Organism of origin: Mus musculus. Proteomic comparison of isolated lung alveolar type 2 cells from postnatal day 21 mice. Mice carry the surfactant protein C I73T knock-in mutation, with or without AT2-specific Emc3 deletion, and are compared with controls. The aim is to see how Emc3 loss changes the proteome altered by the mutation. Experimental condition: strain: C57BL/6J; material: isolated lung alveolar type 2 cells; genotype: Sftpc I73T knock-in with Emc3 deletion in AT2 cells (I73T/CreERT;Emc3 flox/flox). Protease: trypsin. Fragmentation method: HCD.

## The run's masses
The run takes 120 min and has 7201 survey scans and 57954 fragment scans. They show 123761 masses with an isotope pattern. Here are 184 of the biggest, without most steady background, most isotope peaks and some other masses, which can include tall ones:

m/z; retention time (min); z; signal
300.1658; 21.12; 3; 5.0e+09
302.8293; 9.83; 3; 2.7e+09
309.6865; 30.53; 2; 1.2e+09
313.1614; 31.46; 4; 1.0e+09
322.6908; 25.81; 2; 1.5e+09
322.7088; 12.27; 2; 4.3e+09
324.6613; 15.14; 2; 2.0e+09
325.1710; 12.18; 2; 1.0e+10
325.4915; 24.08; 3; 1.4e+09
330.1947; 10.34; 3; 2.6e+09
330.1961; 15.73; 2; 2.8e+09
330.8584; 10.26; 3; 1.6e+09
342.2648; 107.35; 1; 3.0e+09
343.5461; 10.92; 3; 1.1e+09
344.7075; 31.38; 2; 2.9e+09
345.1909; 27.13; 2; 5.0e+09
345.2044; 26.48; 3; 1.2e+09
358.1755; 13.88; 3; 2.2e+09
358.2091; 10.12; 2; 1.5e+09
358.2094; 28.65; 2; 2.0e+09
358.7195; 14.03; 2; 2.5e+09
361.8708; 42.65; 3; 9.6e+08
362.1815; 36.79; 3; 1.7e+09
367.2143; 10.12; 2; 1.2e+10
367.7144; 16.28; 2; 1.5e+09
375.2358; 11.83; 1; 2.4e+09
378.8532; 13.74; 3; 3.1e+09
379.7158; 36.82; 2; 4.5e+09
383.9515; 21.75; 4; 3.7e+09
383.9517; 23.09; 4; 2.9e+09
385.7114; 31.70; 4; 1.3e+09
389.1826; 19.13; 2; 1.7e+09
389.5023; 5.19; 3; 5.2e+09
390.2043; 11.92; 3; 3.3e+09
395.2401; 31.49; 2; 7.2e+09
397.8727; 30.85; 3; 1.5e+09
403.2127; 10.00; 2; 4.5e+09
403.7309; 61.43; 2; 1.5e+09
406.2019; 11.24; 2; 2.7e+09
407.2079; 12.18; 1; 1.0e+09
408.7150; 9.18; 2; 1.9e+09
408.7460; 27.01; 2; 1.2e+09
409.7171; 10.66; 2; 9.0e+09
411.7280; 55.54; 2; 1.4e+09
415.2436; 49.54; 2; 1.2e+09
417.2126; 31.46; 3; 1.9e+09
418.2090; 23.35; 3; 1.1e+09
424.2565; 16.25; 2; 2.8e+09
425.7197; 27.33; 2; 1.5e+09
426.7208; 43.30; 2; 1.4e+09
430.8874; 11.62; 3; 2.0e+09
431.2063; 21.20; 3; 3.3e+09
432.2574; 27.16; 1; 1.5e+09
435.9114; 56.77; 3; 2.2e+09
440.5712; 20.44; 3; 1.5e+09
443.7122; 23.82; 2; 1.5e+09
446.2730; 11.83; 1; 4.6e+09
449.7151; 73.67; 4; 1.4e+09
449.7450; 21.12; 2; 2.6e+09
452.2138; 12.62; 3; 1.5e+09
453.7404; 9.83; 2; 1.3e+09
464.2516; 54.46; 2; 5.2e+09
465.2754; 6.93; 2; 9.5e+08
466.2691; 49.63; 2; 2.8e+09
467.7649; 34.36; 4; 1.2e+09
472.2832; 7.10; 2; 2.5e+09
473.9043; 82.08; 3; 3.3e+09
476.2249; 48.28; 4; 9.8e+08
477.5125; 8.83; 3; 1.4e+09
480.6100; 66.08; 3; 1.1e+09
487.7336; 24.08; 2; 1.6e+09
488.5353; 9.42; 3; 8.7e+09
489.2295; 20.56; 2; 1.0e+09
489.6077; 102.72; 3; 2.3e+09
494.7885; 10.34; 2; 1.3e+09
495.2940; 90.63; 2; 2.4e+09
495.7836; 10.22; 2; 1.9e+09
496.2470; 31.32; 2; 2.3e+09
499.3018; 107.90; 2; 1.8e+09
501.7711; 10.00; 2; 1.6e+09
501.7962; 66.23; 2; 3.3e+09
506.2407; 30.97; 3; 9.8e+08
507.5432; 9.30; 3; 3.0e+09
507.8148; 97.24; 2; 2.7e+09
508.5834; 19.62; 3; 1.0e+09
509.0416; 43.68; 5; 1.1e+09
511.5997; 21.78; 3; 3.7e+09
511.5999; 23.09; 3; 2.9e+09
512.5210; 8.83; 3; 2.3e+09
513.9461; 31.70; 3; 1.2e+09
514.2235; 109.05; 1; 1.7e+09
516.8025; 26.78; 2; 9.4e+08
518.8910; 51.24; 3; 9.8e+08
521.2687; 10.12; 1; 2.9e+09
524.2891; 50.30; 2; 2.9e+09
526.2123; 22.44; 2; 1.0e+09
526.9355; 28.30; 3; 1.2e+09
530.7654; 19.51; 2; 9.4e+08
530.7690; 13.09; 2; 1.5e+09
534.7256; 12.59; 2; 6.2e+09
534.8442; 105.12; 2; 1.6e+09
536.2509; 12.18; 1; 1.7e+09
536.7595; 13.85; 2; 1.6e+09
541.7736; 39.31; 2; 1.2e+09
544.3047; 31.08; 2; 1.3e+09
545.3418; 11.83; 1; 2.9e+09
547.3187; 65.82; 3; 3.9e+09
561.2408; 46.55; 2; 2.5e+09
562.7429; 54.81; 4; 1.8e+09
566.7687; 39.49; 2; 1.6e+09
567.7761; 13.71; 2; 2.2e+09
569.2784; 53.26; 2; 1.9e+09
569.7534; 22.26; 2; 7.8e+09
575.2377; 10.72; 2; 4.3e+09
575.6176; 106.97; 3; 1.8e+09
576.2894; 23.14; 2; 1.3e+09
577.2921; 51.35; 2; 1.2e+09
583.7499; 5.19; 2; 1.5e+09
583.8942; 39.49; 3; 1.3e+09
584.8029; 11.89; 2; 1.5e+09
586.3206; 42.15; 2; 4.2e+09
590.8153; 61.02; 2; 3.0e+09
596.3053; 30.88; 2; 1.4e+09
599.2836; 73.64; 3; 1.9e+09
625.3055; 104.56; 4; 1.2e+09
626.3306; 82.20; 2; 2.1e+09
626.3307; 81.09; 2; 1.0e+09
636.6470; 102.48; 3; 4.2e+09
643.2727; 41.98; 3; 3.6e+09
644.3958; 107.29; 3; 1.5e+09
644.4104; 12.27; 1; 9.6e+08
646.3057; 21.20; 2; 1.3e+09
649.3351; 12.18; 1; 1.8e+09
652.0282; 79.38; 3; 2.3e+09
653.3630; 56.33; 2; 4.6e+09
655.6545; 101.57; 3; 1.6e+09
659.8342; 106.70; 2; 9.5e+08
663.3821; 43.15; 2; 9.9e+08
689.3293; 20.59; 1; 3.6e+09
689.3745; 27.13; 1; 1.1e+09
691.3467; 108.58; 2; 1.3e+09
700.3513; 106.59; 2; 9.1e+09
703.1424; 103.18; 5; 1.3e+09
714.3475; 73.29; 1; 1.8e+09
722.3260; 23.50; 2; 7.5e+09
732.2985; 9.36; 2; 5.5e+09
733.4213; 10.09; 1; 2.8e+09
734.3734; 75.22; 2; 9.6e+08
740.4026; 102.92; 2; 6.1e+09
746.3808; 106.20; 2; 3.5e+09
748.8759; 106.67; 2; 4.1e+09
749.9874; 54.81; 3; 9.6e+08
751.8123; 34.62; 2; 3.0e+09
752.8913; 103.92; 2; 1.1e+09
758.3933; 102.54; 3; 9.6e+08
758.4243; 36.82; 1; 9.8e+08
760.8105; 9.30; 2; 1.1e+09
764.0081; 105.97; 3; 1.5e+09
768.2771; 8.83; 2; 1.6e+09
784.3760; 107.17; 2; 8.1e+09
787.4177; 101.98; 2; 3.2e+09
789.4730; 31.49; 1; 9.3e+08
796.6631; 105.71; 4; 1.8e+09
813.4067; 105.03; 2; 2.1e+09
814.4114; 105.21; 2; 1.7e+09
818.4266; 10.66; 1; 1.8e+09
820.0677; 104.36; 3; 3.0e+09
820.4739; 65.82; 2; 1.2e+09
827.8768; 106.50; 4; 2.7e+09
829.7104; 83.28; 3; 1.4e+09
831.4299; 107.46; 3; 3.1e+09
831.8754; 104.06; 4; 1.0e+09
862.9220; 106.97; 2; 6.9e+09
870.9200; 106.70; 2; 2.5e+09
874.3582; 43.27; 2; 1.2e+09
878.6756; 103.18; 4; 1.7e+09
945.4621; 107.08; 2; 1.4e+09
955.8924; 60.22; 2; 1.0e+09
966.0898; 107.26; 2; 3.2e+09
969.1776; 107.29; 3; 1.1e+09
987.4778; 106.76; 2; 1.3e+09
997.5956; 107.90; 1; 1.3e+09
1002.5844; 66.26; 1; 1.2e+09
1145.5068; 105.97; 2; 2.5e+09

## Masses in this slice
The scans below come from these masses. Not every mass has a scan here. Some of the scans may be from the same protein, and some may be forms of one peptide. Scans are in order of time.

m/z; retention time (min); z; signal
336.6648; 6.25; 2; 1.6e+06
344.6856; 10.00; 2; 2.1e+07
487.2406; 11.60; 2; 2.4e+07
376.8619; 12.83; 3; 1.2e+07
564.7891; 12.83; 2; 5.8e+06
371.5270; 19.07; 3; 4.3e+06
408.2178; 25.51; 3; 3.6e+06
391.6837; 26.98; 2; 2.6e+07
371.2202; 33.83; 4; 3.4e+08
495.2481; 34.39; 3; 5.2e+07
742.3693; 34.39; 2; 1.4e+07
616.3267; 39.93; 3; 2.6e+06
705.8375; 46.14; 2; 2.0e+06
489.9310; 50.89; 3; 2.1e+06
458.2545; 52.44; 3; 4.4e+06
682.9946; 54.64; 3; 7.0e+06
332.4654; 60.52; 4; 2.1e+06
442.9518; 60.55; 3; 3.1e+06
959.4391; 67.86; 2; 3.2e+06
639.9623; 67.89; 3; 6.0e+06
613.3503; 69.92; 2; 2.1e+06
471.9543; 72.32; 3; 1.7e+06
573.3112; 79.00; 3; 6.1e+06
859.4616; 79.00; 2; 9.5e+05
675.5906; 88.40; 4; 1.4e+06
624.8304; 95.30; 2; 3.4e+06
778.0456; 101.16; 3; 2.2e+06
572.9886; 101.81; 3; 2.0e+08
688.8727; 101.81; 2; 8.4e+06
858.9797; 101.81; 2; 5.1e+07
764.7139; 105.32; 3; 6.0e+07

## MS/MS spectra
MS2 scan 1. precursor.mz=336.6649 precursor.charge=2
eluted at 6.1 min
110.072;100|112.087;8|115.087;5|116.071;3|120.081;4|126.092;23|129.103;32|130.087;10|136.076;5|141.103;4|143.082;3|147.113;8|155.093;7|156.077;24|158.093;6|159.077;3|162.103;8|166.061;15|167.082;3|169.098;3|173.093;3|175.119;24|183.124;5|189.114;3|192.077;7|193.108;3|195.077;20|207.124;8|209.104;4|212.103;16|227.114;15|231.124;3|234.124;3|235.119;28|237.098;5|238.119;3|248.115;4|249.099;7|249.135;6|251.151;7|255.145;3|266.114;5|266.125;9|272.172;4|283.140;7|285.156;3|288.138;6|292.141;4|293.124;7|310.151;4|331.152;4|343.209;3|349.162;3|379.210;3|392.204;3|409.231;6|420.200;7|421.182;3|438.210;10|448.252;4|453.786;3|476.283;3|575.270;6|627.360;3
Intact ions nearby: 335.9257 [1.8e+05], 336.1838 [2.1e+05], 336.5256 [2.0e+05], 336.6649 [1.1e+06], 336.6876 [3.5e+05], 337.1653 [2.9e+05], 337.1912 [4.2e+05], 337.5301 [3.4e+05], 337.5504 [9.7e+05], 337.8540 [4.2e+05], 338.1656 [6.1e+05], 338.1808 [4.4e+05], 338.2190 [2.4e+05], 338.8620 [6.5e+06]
Candidate: HGAPGPH
Confidence: 25%
Source protein: Frizzled-6 (Fzd6, Q61089), if the peptide is right
Peak labels: 110.07 immonium H, 235.12 y(2)-H2O, 156.08 y(1), 266.13 b(3), 420.20 b(5), 283.14 int(GAPG), 248.12 b(3)-H2O, 310.15 y(3), 292.14 y(3)-H2O, 392.20 a(5)

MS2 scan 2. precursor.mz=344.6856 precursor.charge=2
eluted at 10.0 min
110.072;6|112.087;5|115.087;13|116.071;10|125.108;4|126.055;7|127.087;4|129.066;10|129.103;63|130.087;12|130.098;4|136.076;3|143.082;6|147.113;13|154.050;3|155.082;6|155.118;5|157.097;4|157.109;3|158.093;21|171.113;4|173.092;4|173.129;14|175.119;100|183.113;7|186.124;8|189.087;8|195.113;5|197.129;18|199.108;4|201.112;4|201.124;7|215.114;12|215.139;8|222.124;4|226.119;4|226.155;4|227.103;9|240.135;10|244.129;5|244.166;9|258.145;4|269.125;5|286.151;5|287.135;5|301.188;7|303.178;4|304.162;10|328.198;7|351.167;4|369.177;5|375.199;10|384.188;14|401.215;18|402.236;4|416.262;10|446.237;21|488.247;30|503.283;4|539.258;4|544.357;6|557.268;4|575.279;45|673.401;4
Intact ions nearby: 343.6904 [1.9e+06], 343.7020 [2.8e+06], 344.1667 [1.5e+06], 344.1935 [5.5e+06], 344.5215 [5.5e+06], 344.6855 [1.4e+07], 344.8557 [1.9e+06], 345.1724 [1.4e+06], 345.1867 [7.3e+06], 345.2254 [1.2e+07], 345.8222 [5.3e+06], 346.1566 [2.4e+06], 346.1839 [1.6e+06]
Candidate: ANTPSAK
Confidence: 90%
Source protein: Frizzled-6 (Fzd6, Q61089)
Peak labels: 129.10 y(1)-H2O, 158.09 a(2), 384.19 b(4), 147.11 y(1), 130.09 y(1)-NH3, 201.12 y(2)-NH3, 287.14 b(3), 269.13 b(3)-H2O, 402.24 y(4), 503.28 y(5)

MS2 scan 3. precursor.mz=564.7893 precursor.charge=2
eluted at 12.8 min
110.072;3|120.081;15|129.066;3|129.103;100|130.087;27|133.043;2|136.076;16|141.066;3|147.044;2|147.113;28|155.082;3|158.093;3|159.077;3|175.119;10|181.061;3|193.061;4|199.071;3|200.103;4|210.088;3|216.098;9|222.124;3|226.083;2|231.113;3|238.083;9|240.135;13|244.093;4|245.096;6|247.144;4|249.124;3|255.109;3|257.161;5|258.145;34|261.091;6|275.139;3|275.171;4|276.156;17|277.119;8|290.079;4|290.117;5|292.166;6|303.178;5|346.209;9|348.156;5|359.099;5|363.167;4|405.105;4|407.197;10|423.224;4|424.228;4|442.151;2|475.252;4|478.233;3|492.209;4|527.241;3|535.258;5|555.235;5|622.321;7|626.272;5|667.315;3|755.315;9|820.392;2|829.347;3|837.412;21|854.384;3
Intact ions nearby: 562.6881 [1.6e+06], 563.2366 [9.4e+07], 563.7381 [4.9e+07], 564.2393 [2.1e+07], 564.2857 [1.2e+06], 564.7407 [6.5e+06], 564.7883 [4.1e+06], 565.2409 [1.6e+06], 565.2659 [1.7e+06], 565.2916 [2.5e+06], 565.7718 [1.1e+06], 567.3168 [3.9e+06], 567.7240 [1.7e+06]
Candidate: YKSQFEAQK
Confidence: 99%
Source protein: Isocitrate dehydrogenase [NADP] cytoplasmic (Idh1, O88844)
Peak labels: 129.10 y(1)-H2O, 258.15 y(2)-NH3, 147.11 y(1), 130.09 y(1)-NH3, 837.41 y(7), 136.08 immonium Y, 120.08 immonium F, 346.21 y(3), 622.32 y(5), 292.17 b(2), 348.16 int(FEA), 257.16 y(2)-H2O, 363.17 int(SQF), 492.21 int(SQFE), 475.25 y(4), 275.17 y(2), 275.14 b(2)-NH3, 820.39 y(7)-NH3

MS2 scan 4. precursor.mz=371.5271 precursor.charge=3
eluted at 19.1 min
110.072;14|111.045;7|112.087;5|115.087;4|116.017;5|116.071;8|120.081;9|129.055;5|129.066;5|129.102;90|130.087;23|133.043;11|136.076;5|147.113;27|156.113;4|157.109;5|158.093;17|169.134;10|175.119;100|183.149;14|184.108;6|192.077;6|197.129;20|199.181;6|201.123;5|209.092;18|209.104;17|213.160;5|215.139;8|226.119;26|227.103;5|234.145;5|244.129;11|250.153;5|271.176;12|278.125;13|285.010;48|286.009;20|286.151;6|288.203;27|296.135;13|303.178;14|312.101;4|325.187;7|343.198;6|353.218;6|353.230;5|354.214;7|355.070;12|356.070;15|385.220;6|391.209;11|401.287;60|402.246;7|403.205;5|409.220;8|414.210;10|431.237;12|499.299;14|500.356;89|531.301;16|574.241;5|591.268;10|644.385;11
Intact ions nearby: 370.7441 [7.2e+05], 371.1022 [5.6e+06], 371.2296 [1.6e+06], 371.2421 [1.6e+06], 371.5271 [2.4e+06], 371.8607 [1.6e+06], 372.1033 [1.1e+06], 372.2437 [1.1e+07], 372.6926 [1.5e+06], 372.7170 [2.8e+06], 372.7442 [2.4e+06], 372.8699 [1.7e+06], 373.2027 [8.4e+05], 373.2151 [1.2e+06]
Candidate: AHSLLC(+57.02)QQR
Confidence: 99%
Source protein: 7-methylguanosine phosphate-specific 5'-nucleotidase (Nt5c3b, Q3UFY7)
Peak labels: 175.12 y(1), 158.09 y(1)-NH3, 209.10 b(2), 303.18 y(2), 110.07 immonium H, 296.14 b(3), 278.13 b(3)-H2O, 431.24 y(3), 133.04 immonium C(cam), 391.21 b(4)-H2O, 414.21 y(3)-NH3, 591.27 y(4), 409.22 b(4), 286.15 y(2)-NH3, 574.24 y(4)-NH3, 112.09 immonium R-NH3, 157.11 y(1)-H2O

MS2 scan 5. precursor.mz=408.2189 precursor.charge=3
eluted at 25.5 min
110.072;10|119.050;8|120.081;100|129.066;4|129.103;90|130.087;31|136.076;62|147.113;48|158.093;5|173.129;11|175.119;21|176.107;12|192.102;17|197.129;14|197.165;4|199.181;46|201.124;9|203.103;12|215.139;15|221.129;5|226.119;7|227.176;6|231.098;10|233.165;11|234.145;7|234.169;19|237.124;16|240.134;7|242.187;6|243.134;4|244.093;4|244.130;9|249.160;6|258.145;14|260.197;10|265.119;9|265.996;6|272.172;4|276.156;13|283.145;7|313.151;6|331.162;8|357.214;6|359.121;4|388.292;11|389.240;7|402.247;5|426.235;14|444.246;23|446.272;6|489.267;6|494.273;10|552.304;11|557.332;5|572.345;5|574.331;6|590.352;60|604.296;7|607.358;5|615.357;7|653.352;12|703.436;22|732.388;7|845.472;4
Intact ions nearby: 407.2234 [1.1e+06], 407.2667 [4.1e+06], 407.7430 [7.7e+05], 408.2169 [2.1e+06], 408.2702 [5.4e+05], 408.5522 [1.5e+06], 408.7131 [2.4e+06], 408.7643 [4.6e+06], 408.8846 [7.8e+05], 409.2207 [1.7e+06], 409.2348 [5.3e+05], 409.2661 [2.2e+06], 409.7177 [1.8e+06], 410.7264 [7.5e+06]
Candidate: KDDEKLTAFR
Confidence: 65%
Next best: SLKLDDQFEK (confidence 15%)
Source protein: NADH dehydrogenase [ubiquinone] 1 beta subcomplex subunit 1 (Ndufb1, P0DN34), if the peptide is right
Peak labels (top candidate): 120.08 immonium F, 175.12 y(1), 494.27 y(4), 244.13 b(2), 331.16 a(3), 226.12 b(2)-H2O, 607.36 y(5), 158.09 y(1)-NH3

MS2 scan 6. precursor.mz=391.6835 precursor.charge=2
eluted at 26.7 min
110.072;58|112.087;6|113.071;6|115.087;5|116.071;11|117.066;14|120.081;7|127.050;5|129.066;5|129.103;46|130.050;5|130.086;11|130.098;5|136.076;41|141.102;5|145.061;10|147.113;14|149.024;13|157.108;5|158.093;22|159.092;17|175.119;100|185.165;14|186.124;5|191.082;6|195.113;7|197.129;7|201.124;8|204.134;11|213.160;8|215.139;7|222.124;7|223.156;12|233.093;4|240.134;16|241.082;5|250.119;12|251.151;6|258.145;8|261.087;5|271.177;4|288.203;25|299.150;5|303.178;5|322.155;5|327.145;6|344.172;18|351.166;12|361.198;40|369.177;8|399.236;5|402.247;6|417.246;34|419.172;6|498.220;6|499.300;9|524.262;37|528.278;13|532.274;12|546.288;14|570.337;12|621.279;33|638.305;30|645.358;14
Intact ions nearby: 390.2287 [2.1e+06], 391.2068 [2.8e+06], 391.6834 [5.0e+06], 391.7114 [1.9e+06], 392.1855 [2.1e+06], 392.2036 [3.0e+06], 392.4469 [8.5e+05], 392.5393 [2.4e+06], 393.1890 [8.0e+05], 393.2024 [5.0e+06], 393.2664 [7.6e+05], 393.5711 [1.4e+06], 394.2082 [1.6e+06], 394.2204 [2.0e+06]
Candidate: no reliable match

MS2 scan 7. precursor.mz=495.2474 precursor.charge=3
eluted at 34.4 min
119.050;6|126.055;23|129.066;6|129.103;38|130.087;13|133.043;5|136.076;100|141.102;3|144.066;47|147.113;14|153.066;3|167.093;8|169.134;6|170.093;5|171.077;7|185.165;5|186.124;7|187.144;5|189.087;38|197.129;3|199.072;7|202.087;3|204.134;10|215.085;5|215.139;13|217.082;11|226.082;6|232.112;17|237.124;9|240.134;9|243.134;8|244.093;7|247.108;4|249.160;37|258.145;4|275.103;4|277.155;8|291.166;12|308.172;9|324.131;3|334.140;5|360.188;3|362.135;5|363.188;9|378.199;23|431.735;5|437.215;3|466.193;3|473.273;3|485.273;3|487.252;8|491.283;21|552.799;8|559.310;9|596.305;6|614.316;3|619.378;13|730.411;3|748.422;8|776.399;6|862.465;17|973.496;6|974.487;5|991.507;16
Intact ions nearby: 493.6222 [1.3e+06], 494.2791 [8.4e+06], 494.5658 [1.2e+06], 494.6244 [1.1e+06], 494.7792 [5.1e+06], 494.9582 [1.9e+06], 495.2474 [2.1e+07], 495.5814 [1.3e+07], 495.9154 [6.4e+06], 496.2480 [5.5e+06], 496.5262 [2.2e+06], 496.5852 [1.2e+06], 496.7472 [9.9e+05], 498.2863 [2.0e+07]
Candidate: DTYLENEKLSSGK
Confidence: 99%
Source protein: Dolichyl-diphosphooligosaccharide--protein glycosyltransferase subunit 1 (Rpn1, Q91YQ5)
Peak labels: 136.08 immonium Y, 129.10 y(1)-H2O, 189.09 a(2), 249.16 int(YL-CO), 378.20 y(4), 491.28 y(5), 862.47 y(8), 991.51 y(9), 147.11 y(1), 130.09 y(1)-NH3, 619.38 y(6), 215.14 int(LE-CO), 291.17 y(3), 217.08 b(2), 204.13 y(2), 240.13 int(EK-H2O), 552.80 y(10)++, 277.16 int(YL), 243.13 int(LE), 487.25 y(9)-H2O++, 748.42 y(7), 199.07 b(2)-H2O, 186.12 y(2)-H2O, 244.09 int(EN), 973.50 y(9)-H2O, 226.08 int(EN-H2O), 362.14 b(3)-H2O, 974.49 y(9)-NH3, 431.74 y(8)++, 258.15 int(EK), 485.27 int(NEKL), 473.27 y(5)-H2O, 730.41 y(7)-H2O, 360.19 y(4)-H2O

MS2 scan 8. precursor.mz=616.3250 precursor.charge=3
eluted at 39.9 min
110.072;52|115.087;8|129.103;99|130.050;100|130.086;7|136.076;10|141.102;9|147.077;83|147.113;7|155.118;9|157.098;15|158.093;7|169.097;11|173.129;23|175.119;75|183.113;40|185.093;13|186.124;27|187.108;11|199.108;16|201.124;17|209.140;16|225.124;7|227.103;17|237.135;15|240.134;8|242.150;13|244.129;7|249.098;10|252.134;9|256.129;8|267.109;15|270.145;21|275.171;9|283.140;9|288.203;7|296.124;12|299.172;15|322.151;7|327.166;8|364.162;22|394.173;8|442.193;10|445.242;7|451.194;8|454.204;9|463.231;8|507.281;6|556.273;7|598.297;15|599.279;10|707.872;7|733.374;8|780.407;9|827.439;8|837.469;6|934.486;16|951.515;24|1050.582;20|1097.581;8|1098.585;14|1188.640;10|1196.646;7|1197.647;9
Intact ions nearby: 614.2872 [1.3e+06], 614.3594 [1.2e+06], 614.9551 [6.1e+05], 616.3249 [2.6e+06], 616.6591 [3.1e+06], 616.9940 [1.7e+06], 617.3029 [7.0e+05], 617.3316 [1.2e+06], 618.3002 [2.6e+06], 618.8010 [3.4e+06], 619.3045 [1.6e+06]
Candidate: LSSPEHVNRPINGNGKQ
Confidence: 99%
Source protein: Glutathione S-transferase P 1 (Gstp1, P19157) (or a close relative)
Peak labels: 130.05 y(1)-NH3, 147.08 y(1), 110.07 immonium H, 183.11 b(2)-H2O, 173.13 a(2), 364.16 int(PEH), 270.15 b(3)-H2O, 201.12 b(2), 275.17 y(2), 780.41 y(14)++, 252.13 y(5)++, 1197.65 y(11) M+1, 451.19 int(SPEH), 827.44 y(8), 463.23 int(PEHV), 733.37 int(PEHVNR), 1097.58 y(10), 1196.65 y(11), 507.28 int(HVNR)

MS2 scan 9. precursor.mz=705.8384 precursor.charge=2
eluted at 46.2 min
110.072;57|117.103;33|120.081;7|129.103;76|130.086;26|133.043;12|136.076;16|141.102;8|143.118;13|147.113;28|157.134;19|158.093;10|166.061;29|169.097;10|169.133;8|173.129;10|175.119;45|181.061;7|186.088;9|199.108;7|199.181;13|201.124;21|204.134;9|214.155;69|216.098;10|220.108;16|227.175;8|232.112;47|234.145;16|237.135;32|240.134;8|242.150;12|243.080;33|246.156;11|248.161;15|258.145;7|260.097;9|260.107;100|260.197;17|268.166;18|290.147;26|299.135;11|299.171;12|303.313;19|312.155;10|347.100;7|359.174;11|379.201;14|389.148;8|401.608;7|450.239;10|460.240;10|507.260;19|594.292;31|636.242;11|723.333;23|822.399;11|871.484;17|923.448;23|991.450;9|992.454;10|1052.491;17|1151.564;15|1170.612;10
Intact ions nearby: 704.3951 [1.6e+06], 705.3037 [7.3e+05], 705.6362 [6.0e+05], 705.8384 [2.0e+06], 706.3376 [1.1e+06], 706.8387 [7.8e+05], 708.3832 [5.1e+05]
Candidate: VC(+57.02)VQ(+0.98)TVESGAMTK
Confidence: 99%
Source protein: Isocitrate dehydrogenase [NADP], mitochondrial (Idh2, P54071)
Peak labels: 260.11 b(2), 129.10 y(1)-H2O, 232.11 a(2), 594.29 y(6), 147.11 y(1), 130.09 y(1)-NH3, 923.45 y(9), 723.33 y(7), 507.26 y(5), 1052.49 y(10), 248.16 y(2), 1151.56 y(11), 379.20 y(3), 133.04 immonium C(cam), 359.17 b(3), 822.40 y(8), 450.24 y(4), 216.10 int(SGA), 389.15 int(C(+57.02)VQ(+0.98))

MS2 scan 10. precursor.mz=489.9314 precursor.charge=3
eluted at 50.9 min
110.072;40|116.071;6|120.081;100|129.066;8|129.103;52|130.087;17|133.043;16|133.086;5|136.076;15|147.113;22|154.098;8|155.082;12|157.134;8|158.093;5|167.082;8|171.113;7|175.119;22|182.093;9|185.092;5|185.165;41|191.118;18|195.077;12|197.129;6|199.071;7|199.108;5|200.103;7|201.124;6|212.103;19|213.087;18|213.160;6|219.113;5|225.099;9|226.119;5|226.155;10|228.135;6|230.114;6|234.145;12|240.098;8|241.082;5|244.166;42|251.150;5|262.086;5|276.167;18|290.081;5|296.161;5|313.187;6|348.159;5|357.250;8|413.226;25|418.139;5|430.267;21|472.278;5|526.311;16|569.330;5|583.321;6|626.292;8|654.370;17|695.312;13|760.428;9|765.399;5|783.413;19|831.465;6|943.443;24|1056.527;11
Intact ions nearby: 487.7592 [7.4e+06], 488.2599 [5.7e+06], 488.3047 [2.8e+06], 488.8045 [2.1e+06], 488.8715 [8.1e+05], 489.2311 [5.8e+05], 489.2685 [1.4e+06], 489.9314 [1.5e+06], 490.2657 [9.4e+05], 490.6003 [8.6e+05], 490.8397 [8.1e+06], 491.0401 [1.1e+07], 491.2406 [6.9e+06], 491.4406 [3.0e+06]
Candidate: LVQALC(+57.02)EQIHTR
Confidence: 99%
Source protein: Dynein light chain Tctex-type 4 (Dynlt4, Q8CDY7)
Peak labels: 185.17 a(2), 110.07 immonium H, 413.23 y(3), 943.44 y(7), 175.12 y(1), 783.41 y(6), 276.17 y(2), 654.37 y(5), 133.04 immonium C(cam), 526.31 y(4), 1056.53 y(8), 313.19 int(QAL), 213.16 b(2), 158.09 y(1)-NH3, 418.14 int(C(+57.02)EQ), 765.40 y(6)-H2O

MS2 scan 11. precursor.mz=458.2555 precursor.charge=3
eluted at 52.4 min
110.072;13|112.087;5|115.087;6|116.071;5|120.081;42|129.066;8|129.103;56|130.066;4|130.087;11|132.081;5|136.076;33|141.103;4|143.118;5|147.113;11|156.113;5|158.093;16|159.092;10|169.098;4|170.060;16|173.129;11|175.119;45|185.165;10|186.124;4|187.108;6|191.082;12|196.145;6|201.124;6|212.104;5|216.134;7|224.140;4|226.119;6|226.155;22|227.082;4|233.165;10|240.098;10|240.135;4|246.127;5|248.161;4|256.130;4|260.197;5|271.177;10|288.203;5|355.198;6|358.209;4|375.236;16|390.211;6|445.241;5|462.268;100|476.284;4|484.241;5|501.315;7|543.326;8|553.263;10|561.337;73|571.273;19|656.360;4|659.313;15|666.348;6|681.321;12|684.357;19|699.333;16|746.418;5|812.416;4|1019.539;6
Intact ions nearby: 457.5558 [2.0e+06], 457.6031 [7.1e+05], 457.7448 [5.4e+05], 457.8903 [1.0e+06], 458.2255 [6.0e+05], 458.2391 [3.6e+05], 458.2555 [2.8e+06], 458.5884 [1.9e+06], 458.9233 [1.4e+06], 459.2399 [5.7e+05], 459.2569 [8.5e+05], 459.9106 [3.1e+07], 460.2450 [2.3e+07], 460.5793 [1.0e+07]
Candidate: GAPKEESIVSSLR
Confidence: 99%
Source protein: ADP-ribosylation factor GTPase-activating protein 3 (Arfgap3, Q9D8S3)
Peak labels: 462.27 y(4), 561.34 y(5), 175.12 y(1), 226.16 int(PK), 571.27 int(PKEES), 684.36 int(PKEESI), 699.33 b(7), 375.24 y(3), 158.09 y(1)-NH3, 681.32 b(7)-H2O, 173.13 int(SI-CO), 271.18 y(2)-NH3, 129.07 b(2), 543.33 y(5)-H2O, 1019.54 y(9), 187.11 int(VS), 355.20 int(PKE), 201.12 int(SI), 226.12 b(3), 484.24 int(PKEE), 445.24 y(4)-NH3, 288.20 y(2), 112.09 immonium R-NH3, 358.21 y(3)-NH3, 169.10 b(4)-NH3++, 812.42 b(8)

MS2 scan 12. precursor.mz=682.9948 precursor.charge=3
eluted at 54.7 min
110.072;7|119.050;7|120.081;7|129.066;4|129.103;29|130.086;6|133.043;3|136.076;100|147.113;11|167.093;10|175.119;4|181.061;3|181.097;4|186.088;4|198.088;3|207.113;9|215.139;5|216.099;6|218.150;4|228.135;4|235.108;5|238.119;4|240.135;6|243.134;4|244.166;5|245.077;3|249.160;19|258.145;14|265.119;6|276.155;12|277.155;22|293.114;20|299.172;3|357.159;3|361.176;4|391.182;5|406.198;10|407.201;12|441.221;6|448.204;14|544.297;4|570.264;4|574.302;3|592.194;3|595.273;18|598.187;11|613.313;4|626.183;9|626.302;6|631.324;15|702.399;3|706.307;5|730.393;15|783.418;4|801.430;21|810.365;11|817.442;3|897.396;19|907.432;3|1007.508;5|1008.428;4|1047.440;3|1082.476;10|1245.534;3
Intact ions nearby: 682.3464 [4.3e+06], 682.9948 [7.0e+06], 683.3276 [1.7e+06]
Candidate: KC(+57.02)TIAGVAYGQSSQFGDEK selected as M+1
Confidence: 99%
Source protein: Isoform 2 of Phospholipid-transporting ATPase IA (Atp8a1, P70704-2) (or a close relative)
Peak labels: 136.08 immonium Y, 129.10 y(1)-H2O, 801.43 b(8), 897.40 y(8), 595.27 y(5), 730.39 b(7), 631.32 b(6), 448.20 y(4), 258.15 y(2)-H2O, 276.16 y(2), 147.11 y(1), 810.37 y(7), 1082.48 y(10), 207.11 int(AY-CO), 120.08 immonium F, 130.09 y(1)-NH3, 216.10 int(QS), 235.11 int(AY), 706.31 y(6)-NH3, 391.18 y(3), 215.14 int(TI), 129.07 int(AG), 1008.43 y(9)-NH3, 243.13 b(4)-H2O++, 613.31 b(6)-H2O, 783.42 b(8)-H2O, 186.09 int(GQ), 228.14 int(AGV), 133.04 immonium C(cam), 299.17 int(AGVA), 702.40 a(7), 574.30 b(5), 198.09 int(QS-H2O), 245.08 int(DE), 1245.53 y(11)

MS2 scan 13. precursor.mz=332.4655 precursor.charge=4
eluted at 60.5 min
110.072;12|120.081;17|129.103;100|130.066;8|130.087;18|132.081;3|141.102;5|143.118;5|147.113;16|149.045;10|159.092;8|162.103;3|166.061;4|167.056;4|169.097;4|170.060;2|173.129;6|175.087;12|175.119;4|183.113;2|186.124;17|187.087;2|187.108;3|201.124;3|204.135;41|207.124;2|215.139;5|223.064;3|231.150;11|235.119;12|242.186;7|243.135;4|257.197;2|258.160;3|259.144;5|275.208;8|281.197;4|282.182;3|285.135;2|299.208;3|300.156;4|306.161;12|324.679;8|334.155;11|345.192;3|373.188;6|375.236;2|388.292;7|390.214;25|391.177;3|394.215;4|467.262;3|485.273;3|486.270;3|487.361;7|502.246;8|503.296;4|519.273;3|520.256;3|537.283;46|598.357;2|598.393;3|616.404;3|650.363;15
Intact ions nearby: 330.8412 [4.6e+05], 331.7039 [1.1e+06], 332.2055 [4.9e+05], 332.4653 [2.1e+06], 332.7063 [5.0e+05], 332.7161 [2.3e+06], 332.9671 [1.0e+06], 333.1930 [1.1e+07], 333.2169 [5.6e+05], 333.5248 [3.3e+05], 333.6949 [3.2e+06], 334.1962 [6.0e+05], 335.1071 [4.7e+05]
Candidate: IGKIEGLEVLKK
Confidence: 90%
Source protein: Protein phosphatase 1 regulatory subunit 7 (Ppp1r7, Q3UM45)
Peak labels: 129.10 y(1)-H2O, 130.09 y(1)-NH3, 147.11 y(1), 275.21 y(2), 388.29 y(3), 487.36 y(4), 141.10 b(3)-H2O++, 143.12 a(2), 281.20 b(3)-H2O, 616.40 y(5), 282.18 b(3)-NH3, 299.21 b(3), 598.39 y(5)-H2O, 257.20 y(2)-H2O, 598.36 b(6)

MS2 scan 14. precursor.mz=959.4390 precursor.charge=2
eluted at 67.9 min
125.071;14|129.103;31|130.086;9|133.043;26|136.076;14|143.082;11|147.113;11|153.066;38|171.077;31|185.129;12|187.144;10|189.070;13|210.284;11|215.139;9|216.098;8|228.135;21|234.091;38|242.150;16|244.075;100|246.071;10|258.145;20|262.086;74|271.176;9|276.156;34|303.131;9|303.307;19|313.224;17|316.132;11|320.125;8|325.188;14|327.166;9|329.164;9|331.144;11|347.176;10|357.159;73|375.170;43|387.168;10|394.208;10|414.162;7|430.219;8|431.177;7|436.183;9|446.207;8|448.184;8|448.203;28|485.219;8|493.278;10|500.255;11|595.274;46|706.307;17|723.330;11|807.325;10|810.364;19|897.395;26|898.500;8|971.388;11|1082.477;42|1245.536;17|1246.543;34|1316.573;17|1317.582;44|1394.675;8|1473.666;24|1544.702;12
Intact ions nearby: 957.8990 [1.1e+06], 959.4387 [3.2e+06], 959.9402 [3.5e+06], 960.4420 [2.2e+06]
Candidate: C(+57.02)TIAGVAYGQSSQFGDEK
Confidence: 99%
Source protein: Isoform 2 of Phospholipid-transporting ATPase IA (Atp8a1, P70704-2) (or a close relative)
Peak labels: 244.08 b(2)-H2O, 262.09 b(2), 357.16 b(3)-H2O, 595.27 y(5), 375.17 b(3), 1082.48 y(10), 234.09 a(2), 276.16 y(2), 129.10 y(1)-H2O, 448.20 y(4), 133.04 a(1), 897.40 y(8), 228.14 int(AGV), 258.15 y(2)-H2O, 810.36 y(7), 706.31 y(6)-NH3, 1245.54 y(11), 1316.57 y(12), 242.15 int(IAG), 136.08 immonium Y, 185.13 int(IA), 147.11 y(1), 723.33 y(6), 187.14 int(TI-CO), 347.18 a(3), 436.18 int(YGQS), 215.14 int(TI), 303.13 int(QSS), 130.09 y(1)-NH3, 446.21 b(4), 448.18 int(QFGD), 216.10 int(QS), 320.13 int(FGD), 485.22 b(5)-H2O, 431.18 y(4)-NH3

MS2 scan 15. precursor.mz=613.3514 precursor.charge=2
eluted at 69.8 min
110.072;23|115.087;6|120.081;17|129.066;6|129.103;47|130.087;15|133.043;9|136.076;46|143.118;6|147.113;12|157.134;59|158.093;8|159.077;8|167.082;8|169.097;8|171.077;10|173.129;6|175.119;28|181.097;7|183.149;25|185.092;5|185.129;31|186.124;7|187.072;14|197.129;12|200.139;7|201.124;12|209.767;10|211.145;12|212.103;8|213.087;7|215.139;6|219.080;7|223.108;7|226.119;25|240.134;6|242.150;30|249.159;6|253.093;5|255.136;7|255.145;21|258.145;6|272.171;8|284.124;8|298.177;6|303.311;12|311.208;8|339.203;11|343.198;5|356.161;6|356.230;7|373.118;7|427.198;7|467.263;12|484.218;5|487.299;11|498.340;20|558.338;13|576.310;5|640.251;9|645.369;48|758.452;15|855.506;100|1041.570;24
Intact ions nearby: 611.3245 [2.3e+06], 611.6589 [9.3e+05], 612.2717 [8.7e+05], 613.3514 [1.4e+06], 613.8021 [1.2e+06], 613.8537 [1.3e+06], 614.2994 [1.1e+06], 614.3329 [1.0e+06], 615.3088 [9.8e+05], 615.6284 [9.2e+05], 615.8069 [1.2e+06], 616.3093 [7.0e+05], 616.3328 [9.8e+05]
Candidate: ALGEPLSAAQLR
Confidence: 99%
Source protein: Cholinephosphotransferase 1 (Chpt1, Q8C025)
Peak labels: 855.51 y(8), 157.13 a(2), 645.37 y(6), 185.13 b(2), 242.15 b(3), 175.12 y(1), 1041.57 y(10), 758.45 y(7), 558.34 y(5), 487.30 y(4), 284.12 int(GEP), 158.09 y(1)-NH3, 298.18 int(PLS), 343.20 int(LSAA)

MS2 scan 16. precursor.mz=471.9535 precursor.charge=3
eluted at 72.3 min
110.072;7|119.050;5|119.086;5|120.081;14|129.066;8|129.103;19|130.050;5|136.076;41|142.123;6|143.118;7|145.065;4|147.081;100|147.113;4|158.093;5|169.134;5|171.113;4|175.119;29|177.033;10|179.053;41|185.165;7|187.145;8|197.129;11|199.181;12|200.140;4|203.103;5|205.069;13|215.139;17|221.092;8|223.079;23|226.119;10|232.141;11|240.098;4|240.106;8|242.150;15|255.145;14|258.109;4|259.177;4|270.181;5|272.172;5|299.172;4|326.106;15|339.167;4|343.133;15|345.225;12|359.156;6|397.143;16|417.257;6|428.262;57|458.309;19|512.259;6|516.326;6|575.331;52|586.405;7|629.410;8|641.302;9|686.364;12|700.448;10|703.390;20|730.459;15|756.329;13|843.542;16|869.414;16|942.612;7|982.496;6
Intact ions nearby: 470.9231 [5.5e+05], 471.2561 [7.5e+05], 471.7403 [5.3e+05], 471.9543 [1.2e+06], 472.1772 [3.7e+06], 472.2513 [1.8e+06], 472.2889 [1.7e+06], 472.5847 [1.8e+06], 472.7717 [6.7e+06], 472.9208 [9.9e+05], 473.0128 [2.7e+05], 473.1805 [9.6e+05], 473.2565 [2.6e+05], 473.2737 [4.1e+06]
Candidate: ITEQVLTLVNKR
Confidence: 90%
Source protein: Dolichyl-diphosphooligosaccharide--protein glycosyltransferase subunit 1 (Rpn1, Q91YQ5)
Peak labels: 175.12 y(1), 215.14 b(2), 843.54 y(7), 730.46 y(6), 197.13 b(2)-H2O, 187.15 a(2), 629.41 y(5), 942.61 y(8), 516.33 y(4), 417.26 y(3), 158.09 y(1)-NH3

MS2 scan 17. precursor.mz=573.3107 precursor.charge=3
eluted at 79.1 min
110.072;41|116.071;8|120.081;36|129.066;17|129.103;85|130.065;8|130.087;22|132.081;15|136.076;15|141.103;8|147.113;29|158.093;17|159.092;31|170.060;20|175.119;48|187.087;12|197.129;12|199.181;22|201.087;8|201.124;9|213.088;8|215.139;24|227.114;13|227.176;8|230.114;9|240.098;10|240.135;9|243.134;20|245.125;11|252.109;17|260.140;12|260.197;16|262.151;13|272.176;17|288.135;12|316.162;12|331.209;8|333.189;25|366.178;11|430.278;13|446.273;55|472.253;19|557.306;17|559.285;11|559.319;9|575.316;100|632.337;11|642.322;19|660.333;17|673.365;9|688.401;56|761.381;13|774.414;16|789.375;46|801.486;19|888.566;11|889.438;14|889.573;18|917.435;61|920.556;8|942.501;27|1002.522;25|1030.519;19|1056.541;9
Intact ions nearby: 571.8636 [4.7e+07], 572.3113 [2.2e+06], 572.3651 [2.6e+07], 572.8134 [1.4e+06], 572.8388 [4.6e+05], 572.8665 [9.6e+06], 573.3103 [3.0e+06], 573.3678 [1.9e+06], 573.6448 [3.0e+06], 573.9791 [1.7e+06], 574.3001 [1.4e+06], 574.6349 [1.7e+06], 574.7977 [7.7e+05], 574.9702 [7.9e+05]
Candidate: SRVESTEQLIEIASR
Confidence: 99%
Source protein: Laminin subunit gamma-1 (Lamc1, P02468)
Peak labels: 575.32 y(5), 917.44 b(8), 688.40 y(6), 446.27 y(4), 175.12 y(1), 789.38 b(7), 333.19 y(3), 1002.52 a(9), 215.14 int(IE-CO), 199.18 int(LI-CO), 243.13 int(IE), 801.49 y(7), 1030.52 b(9), 642.32 b(6)-H2O, 472.25 b(4), 660.33 b(6), 557.31 y(5)-H2O, 158.09 y(1)-NH3, 889.44 a(8), 262.15 y(2), 761.38 a(7), 227.11 b(2)-NH3, 316.16 y(3)-NH3, 245.13 y(2)-NH3, 632.34 a(6), 559.29 b(5), 227.18 int(LI)
Likely co-fragmented peptide: WIDIHNPATNEVVGR (3+, m/z 574.30): 331.21 y(3), 430.28 y(4), 559.32 y(5), 673.37 y(6), 774.41 y(7), 942.50 y(9), 1056.54 y(10)

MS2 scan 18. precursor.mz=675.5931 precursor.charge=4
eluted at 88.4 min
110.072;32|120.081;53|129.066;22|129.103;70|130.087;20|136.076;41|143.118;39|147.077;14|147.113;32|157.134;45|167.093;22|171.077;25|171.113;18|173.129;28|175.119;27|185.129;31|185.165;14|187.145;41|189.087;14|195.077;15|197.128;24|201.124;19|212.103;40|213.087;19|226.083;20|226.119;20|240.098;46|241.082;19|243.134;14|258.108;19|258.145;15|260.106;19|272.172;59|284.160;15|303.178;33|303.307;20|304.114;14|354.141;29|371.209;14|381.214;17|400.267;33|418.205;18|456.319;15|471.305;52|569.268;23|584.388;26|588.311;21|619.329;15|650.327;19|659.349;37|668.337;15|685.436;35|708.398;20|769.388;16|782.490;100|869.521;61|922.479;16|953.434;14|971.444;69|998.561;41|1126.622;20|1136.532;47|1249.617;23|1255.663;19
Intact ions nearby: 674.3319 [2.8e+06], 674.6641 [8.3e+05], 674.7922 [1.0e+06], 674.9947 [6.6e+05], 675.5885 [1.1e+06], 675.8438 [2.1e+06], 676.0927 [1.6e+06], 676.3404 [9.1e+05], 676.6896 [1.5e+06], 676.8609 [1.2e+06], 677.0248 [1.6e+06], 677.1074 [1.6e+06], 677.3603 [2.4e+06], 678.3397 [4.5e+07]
Candidate: SGISHSVTSDMQTIEQESPTLAKPR
Confidence: 99%
Source protein: ADP-ribosylation factor GTPase-activating protein 3 (Arfgap3, Q9D8S3)
Peak labels: 782.49 y(7), 971.44 b(10), 869.52 y(8), 272.17 y(2), 471.31 y(4), 998.56 y(9), 685.44 y(6), 400.27 y(3), 110.07 immonium H, 175.12 y(1), 584.39 y(5), 569.27 b(6), 1126.62 y(10), 1255.66 y(11), 650.33 b(7)-H2O, 769.39 b(8), 668.34 b(7), 258.15 b(3), 619.33 y(11)-H2O++, 953.43 b(10)-H2O, 304.11 int(TSD)

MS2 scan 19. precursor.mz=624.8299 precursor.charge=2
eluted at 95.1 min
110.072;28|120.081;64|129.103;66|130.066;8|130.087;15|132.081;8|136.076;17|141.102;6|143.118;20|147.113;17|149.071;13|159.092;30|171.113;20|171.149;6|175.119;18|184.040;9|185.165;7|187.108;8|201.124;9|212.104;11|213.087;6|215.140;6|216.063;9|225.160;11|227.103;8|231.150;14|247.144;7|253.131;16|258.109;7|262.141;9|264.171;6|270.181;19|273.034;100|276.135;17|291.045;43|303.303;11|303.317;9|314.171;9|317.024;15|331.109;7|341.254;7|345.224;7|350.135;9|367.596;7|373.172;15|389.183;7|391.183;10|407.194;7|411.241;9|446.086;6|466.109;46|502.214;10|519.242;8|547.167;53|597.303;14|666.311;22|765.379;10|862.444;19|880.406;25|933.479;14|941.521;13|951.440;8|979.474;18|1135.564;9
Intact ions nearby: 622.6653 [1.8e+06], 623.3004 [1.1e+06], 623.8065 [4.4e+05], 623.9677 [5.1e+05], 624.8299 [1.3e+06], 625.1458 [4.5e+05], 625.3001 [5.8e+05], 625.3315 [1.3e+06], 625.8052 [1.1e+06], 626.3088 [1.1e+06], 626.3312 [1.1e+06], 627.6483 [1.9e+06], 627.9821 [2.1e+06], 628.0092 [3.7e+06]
Candidate: LGVVDVFQEDK
Confidence: 99%
Source protein: Leukocyte elastase inhibitor (Serpinb9, O08797)
Peak labels: 129.10 y(1)-H2O, 120.08 immonium F, 880.41 y(7), 666.31 y(5), 171.11 b(2), 143.12 a(2), 270.18 b(3), 979.47 y(8), 147.11 y(1), 130.09 y(1)-NH3, 373.17 y(3)-H2O, 391.18 y(3), 502.21 y(4)-NH3, 765.38 y(6), 262.14 y(2), 1135.56 y(10), 314.17 int(VVD), 519.24 y(4)

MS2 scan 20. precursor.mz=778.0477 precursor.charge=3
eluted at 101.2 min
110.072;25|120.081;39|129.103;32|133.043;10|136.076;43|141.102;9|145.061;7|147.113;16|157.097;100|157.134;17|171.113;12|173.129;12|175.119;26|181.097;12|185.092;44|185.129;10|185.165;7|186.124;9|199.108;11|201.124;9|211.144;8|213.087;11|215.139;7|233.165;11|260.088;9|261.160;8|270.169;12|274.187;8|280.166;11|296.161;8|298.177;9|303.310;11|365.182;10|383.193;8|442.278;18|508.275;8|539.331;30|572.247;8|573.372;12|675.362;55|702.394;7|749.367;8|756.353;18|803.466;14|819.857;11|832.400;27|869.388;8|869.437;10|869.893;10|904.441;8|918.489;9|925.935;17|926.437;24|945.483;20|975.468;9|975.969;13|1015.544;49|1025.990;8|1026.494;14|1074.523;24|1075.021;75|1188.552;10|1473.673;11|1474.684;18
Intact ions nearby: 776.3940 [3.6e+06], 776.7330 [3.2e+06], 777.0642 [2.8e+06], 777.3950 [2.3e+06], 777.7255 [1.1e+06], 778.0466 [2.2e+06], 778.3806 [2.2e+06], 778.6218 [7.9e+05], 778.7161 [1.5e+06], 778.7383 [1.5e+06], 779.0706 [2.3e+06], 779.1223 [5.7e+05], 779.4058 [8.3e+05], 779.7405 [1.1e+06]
Candidate: SPPTVLVIC(+57.02)GPGNNGGDGLVC(+57.02)AR + a sodium ion in place of a proton (+21.982 Da) (site open)
Confidence: 40%
Source protein: NAD(P)H-hydrate epimerase (Naxe, Q8K4Z3), if the peptide is right
Peak labels: 157.10 a(2), 675.36 y(6), 185.09 b(2), 175.12 y(1), 1074.52 y(21)++, 926.44 y(18)++ M+1, 925.94 y(18)++, 1026.49 y(20)++ M+1, 975.97 y(19)++ M+1, 819.86 y(16)++, 280.17 int(PTV-H2O), 365.18 b(4)-H2O, 133.04 immonium C(cam), 298.18 int(PTV), 975.47 y(19)++, 1025.99 y(20)++, 869.39 y(8), 296.16 int(PPT), 383.19 b(4)

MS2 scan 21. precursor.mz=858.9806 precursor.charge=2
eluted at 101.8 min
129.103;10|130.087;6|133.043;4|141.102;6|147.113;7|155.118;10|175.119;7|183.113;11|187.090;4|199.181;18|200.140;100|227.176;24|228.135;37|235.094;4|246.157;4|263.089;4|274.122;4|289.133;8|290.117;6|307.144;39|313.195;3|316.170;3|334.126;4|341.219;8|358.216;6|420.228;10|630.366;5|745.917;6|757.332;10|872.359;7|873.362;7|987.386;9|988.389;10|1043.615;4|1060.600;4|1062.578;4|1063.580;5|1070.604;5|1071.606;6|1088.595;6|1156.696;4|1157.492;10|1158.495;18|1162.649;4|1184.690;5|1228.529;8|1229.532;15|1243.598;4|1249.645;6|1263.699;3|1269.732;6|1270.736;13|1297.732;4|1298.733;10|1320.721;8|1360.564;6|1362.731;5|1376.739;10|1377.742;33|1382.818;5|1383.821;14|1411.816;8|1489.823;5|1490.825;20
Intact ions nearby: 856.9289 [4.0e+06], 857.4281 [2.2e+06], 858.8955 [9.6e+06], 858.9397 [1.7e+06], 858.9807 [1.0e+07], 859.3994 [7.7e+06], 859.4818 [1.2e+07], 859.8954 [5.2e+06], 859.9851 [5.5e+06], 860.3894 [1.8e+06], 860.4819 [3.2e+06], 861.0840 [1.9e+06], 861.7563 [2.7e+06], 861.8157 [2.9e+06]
Candidate: NILGGTVFREPIIC(+57.02)K
Confidence: 99%
Source protein: Isocitrate dehydrogenase [NADP], mitochondrial (Idh2, P54071)
Peak labels: 200.14 a(2), 307.14 y(2), 228.14 b(2), 420.23 y(3), 1376.74 y(12), 129.10 y(1)-H2O, 341.22 b(3), 289.13 y(2)-H2O, 147.11 y(1), 130.09 y(1)-NH3, 1269.73 a(12), 290.12 y(2)-NH3, 630.37 y(5), 1489.82 y(13), 133.04 immonium C(cam), 1062.58 y(8), 1297.73 b(12)
Likely co-fragmented peptide: LLMMAGIDDC(+57.02)YTSAR (2+, m/z 858.90): 175.12 y(1), 227.18 b(2), 246.16 y(2), 358.22 b(3), 757.33 y(6), 872.36 y(7), 987.39 y(8), 1157.49 y(10), 1228.53 y(11)

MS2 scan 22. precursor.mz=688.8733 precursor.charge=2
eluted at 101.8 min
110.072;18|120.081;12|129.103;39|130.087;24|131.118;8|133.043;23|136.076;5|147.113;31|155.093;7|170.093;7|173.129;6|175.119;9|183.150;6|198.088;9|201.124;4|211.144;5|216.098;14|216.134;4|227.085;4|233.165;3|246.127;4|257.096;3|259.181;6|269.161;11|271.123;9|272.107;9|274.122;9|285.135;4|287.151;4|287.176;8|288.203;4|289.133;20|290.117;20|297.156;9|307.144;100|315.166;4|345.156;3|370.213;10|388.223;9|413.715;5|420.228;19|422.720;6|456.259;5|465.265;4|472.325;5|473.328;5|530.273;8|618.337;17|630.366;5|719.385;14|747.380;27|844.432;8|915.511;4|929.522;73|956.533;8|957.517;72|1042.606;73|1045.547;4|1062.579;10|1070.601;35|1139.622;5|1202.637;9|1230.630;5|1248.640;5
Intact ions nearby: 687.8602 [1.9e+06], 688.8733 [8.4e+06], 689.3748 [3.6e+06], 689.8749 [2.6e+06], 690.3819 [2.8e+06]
Against scan 21, the neutral mass is about 340.21 Da lighter. The two peak together, so the shorter may have broken off the longer in the ion source. The peaks in common include that scan's y(1), y(2), y(3), y(5) and y(8). Shifted by that mass: that scan's b(12) to 957.52 (b(9) here).
Candidate: GGTVFREPIIC(+57.02)K
Confidence: 99%
Source protein: Isocitrate dehydrogenase [NADP], mitochondrial (Idh2, P54071)
Peak labels: 307.14 y(2), 1042.61 a(10), 929.52 a(9), 957.52 b(9), 129.10 y(1)-H2O, 1070.60 b(10), 147.11 y(1), 747.38 b(7), 130.09 y(1)-NH3, 133.04 immonium C(cam), 289.13 y(2)-H2O, 290.12 y(2)-NH3, 420.23 y(3), 618.34 b(6), 216.10 b(3), 719.39 a(7), 120.08 immonium F, 1062.58 y(8), 198.09 b(3)-H2O, 297.16 b(4)-H2O, 1202.64 a(11), 274.12 int(IC(+57.02)), 844.43 b(8), 530.27 int(FREP), 183.15 int(PI-CO), 422.72 b(8)++, 173.13 int(TV-CO), 1230.63 b(11), 630.37 y(5), 211.14 int(PI), 413.72 b(8)-H2O++, 315.17 b(4), 246.13 int(IC(+57.02)-CO), 201.12 int(TV), 1045.55 y(8)-NH3, 915.51 y(7)

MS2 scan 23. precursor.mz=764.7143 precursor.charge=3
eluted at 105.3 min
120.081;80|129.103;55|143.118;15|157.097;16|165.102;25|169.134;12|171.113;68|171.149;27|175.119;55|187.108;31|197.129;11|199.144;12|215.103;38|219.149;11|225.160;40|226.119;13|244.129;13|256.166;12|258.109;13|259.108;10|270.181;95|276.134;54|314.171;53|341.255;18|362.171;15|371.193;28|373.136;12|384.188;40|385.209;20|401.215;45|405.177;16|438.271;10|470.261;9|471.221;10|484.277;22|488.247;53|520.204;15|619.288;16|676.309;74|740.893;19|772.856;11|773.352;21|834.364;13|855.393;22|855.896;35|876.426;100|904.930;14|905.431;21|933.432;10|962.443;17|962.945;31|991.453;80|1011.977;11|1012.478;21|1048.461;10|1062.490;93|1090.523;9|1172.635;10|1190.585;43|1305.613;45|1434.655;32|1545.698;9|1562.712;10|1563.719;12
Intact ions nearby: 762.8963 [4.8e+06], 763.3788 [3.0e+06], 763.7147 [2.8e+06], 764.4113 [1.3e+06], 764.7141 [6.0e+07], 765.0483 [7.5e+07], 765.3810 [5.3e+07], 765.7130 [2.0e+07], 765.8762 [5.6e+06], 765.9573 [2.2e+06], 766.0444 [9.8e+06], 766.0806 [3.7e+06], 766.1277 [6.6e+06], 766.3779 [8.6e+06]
Compared with scan 19, this peptide measures about 1043.48 Da heavier. The peaks in common include scan 19's b(2) and b(3). Shifted by that mass: that scan's y(1) to 1190.59 (y(11) here), y(2) to 1305.61 (y(12) here), y(3) to 1434.66 (y(13) here), y(4) to 1562.71 (y(14) here).
Candidate: LGVVDVFQEDKADLSGMSPER
Confidence: 99%
Source protein: Leukocyte elastase inhibitor (Serpinb9, O08797)
Peak labels: 876.43 y(8), 270.18 b(3), 1062.49 y(10), 991.45 y(9), 120.08 immonium F, 676.31 y(6), 171.11 b(2), 129.10 int(GV-CO), 175.12 y(1), 276.13 int(FQ), 488.25 y(4), 314.17 int(VVD), 401.22 y(3), 1305.61 y(12), 1190.59 y(11), 384.19 y(3)-NH3, 215.10 int(VD), 855.90 y(15)++ M+1, 1434.66 y(13), 187.11 int(VD-CO), 962.95 y(17)++ M+1, 371.19 int(GVVD), 171.15 int(VV-CO), 855.39 y(15)++, 484.28 b(5), 1012.48 y(18)++ M+1, 773.35 y(14)-NH3++, 905.43 y(16)++ M+1, 962.44 y(17)++, 405.18 int(FQE), 619.29 y(5), 157.10 int(GV), 520.20 int(FQED), 143.12 a(2), 362.17 int(DVF), 904.93 y(16)++, 258.11 int(QE), 244.13 int(DK), 256.17 int(GVV), 373.14 int(QED), 199.14 int(VV), 1563.72 y(14) M+1, 1011.98 y(18)++, 772.86 y(14)-H2O++, 471.22 y(4)-NH3, 1562.71 y(14), 1545.70 y(14)-NH3

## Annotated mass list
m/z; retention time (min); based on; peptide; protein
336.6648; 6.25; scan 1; HGAPGPH (only a guess); Fzd6, if the peptide is right
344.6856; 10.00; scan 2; ANTPSAK; Fzd6
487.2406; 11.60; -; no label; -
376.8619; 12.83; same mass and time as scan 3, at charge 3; YKSQFEAQK; Idh1
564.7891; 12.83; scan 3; YKSQFEAQK; Idh1
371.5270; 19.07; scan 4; AHSLLC(+57.02)QQR; Nt5c3b
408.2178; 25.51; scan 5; KDDEKLTAFR (uncertain); Ndufb1, if the peptide is right
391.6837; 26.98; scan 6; no label; -
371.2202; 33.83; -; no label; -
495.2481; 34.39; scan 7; DTYLENEKLSSGK; Rpn1
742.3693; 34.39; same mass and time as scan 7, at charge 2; DTYLENEKLSSGK; Rpn1
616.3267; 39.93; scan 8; LSSPEHVNRPINGNGKQ; Gstp1 (or a close relative)
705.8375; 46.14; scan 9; VC(+57.02)VQ(+0.98)TVESGAMTK; Idh2
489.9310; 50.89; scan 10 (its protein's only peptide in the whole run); LVQALC(+57.02)EQIHTR; Dynlt4 (rests on one peptide)
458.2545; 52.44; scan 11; GAPKEESIVSSLR; Arfgap3
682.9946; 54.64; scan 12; KC(+57.02)TIAGVAYGQSSQFGDEK selected as M+1; Atp8a1 (or a close relative)
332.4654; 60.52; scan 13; IGKIEGLEVLKK; Ppp1r7
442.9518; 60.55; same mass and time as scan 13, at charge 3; IGKIEGLEVLKK; Ppp1r7
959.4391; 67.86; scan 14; C(+57.02)TIAGVAYGQSSQFGDEK; Atp8a1 (or a close relative)
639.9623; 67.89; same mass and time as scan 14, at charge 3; C(+57.02)TIAGVAYGQSSQFGDEK; Atp8a1 (or a close relative)
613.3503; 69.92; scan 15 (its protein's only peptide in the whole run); ALGEPLSAAQLR; Chpt1 (rests on one peptide)
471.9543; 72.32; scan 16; ITEQVLTLVNKR; Rpn1
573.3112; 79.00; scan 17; SRVESTEQLIEIASR; Lamc1
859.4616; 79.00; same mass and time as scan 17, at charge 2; SRVESTEQLIEIASR; Lamc1
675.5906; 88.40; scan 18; SGISHSVTSDMQTIEQESPTLAKPR; Arfgap3
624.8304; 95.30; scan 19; LGVVDVFQEDK; Serpinb9
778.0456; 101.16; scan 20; SPPTVLVIC(+57.02)GPGNNGGDGLVC(+57.02)AR plus a sodium ion in place of a proton (+21.982 Da), site not determined (only a guess); Naxe, if the peptide is right
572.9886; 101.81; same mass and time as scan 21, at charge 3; NILGGTVFREPIIC(+57.02)K; Idh2
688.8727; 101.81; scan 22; GGTVFREPIIC(+57.02)K; Idh2
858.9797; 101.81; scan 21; NILGGTVFREPIIC(+57.02)K; Idh2
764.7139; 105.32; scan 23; LGVVDVFQEDKADLSGMSPER; Serpinb9

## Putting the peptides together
- Scans 7 and 16: 2 peptides of Dolichyl-diphosphooligosaccharide--protein glycosyltransferase subunit 1 (Rpn1, Q91YQ5). These scans cover residues 479-490 and 581-593 of its 608 residues.
- Scans 9, 21 and 22: 3 peptides of Isocitrate dehydrogenase [NADP], mitochondrial (Idh2, P54071). These scans cover residues 141-155 and 401-413 of its 452 residues.
- Scans 11 and 18: 2 peptides of ADP-ribosylation factor GTPase-activating protein 3 (Arfgap3, Q9D8S3). These scans cover residues 264-276 and 314-338 of its 523 residues.
- Scans 12 and 14: 2 peptides of Isoform 2 of Phospholipid-transporting ATPase IA (Atp8a1, P70704-2). These scans cover residues 423-441 of its 1149 residues. Each could also come from a close relative.
- Scans 19 and 23: 2 peptides of Leukocyte elastase inhibitor (Serpinb9, O08797). These scans cover residues 287-307 of its 374 residues.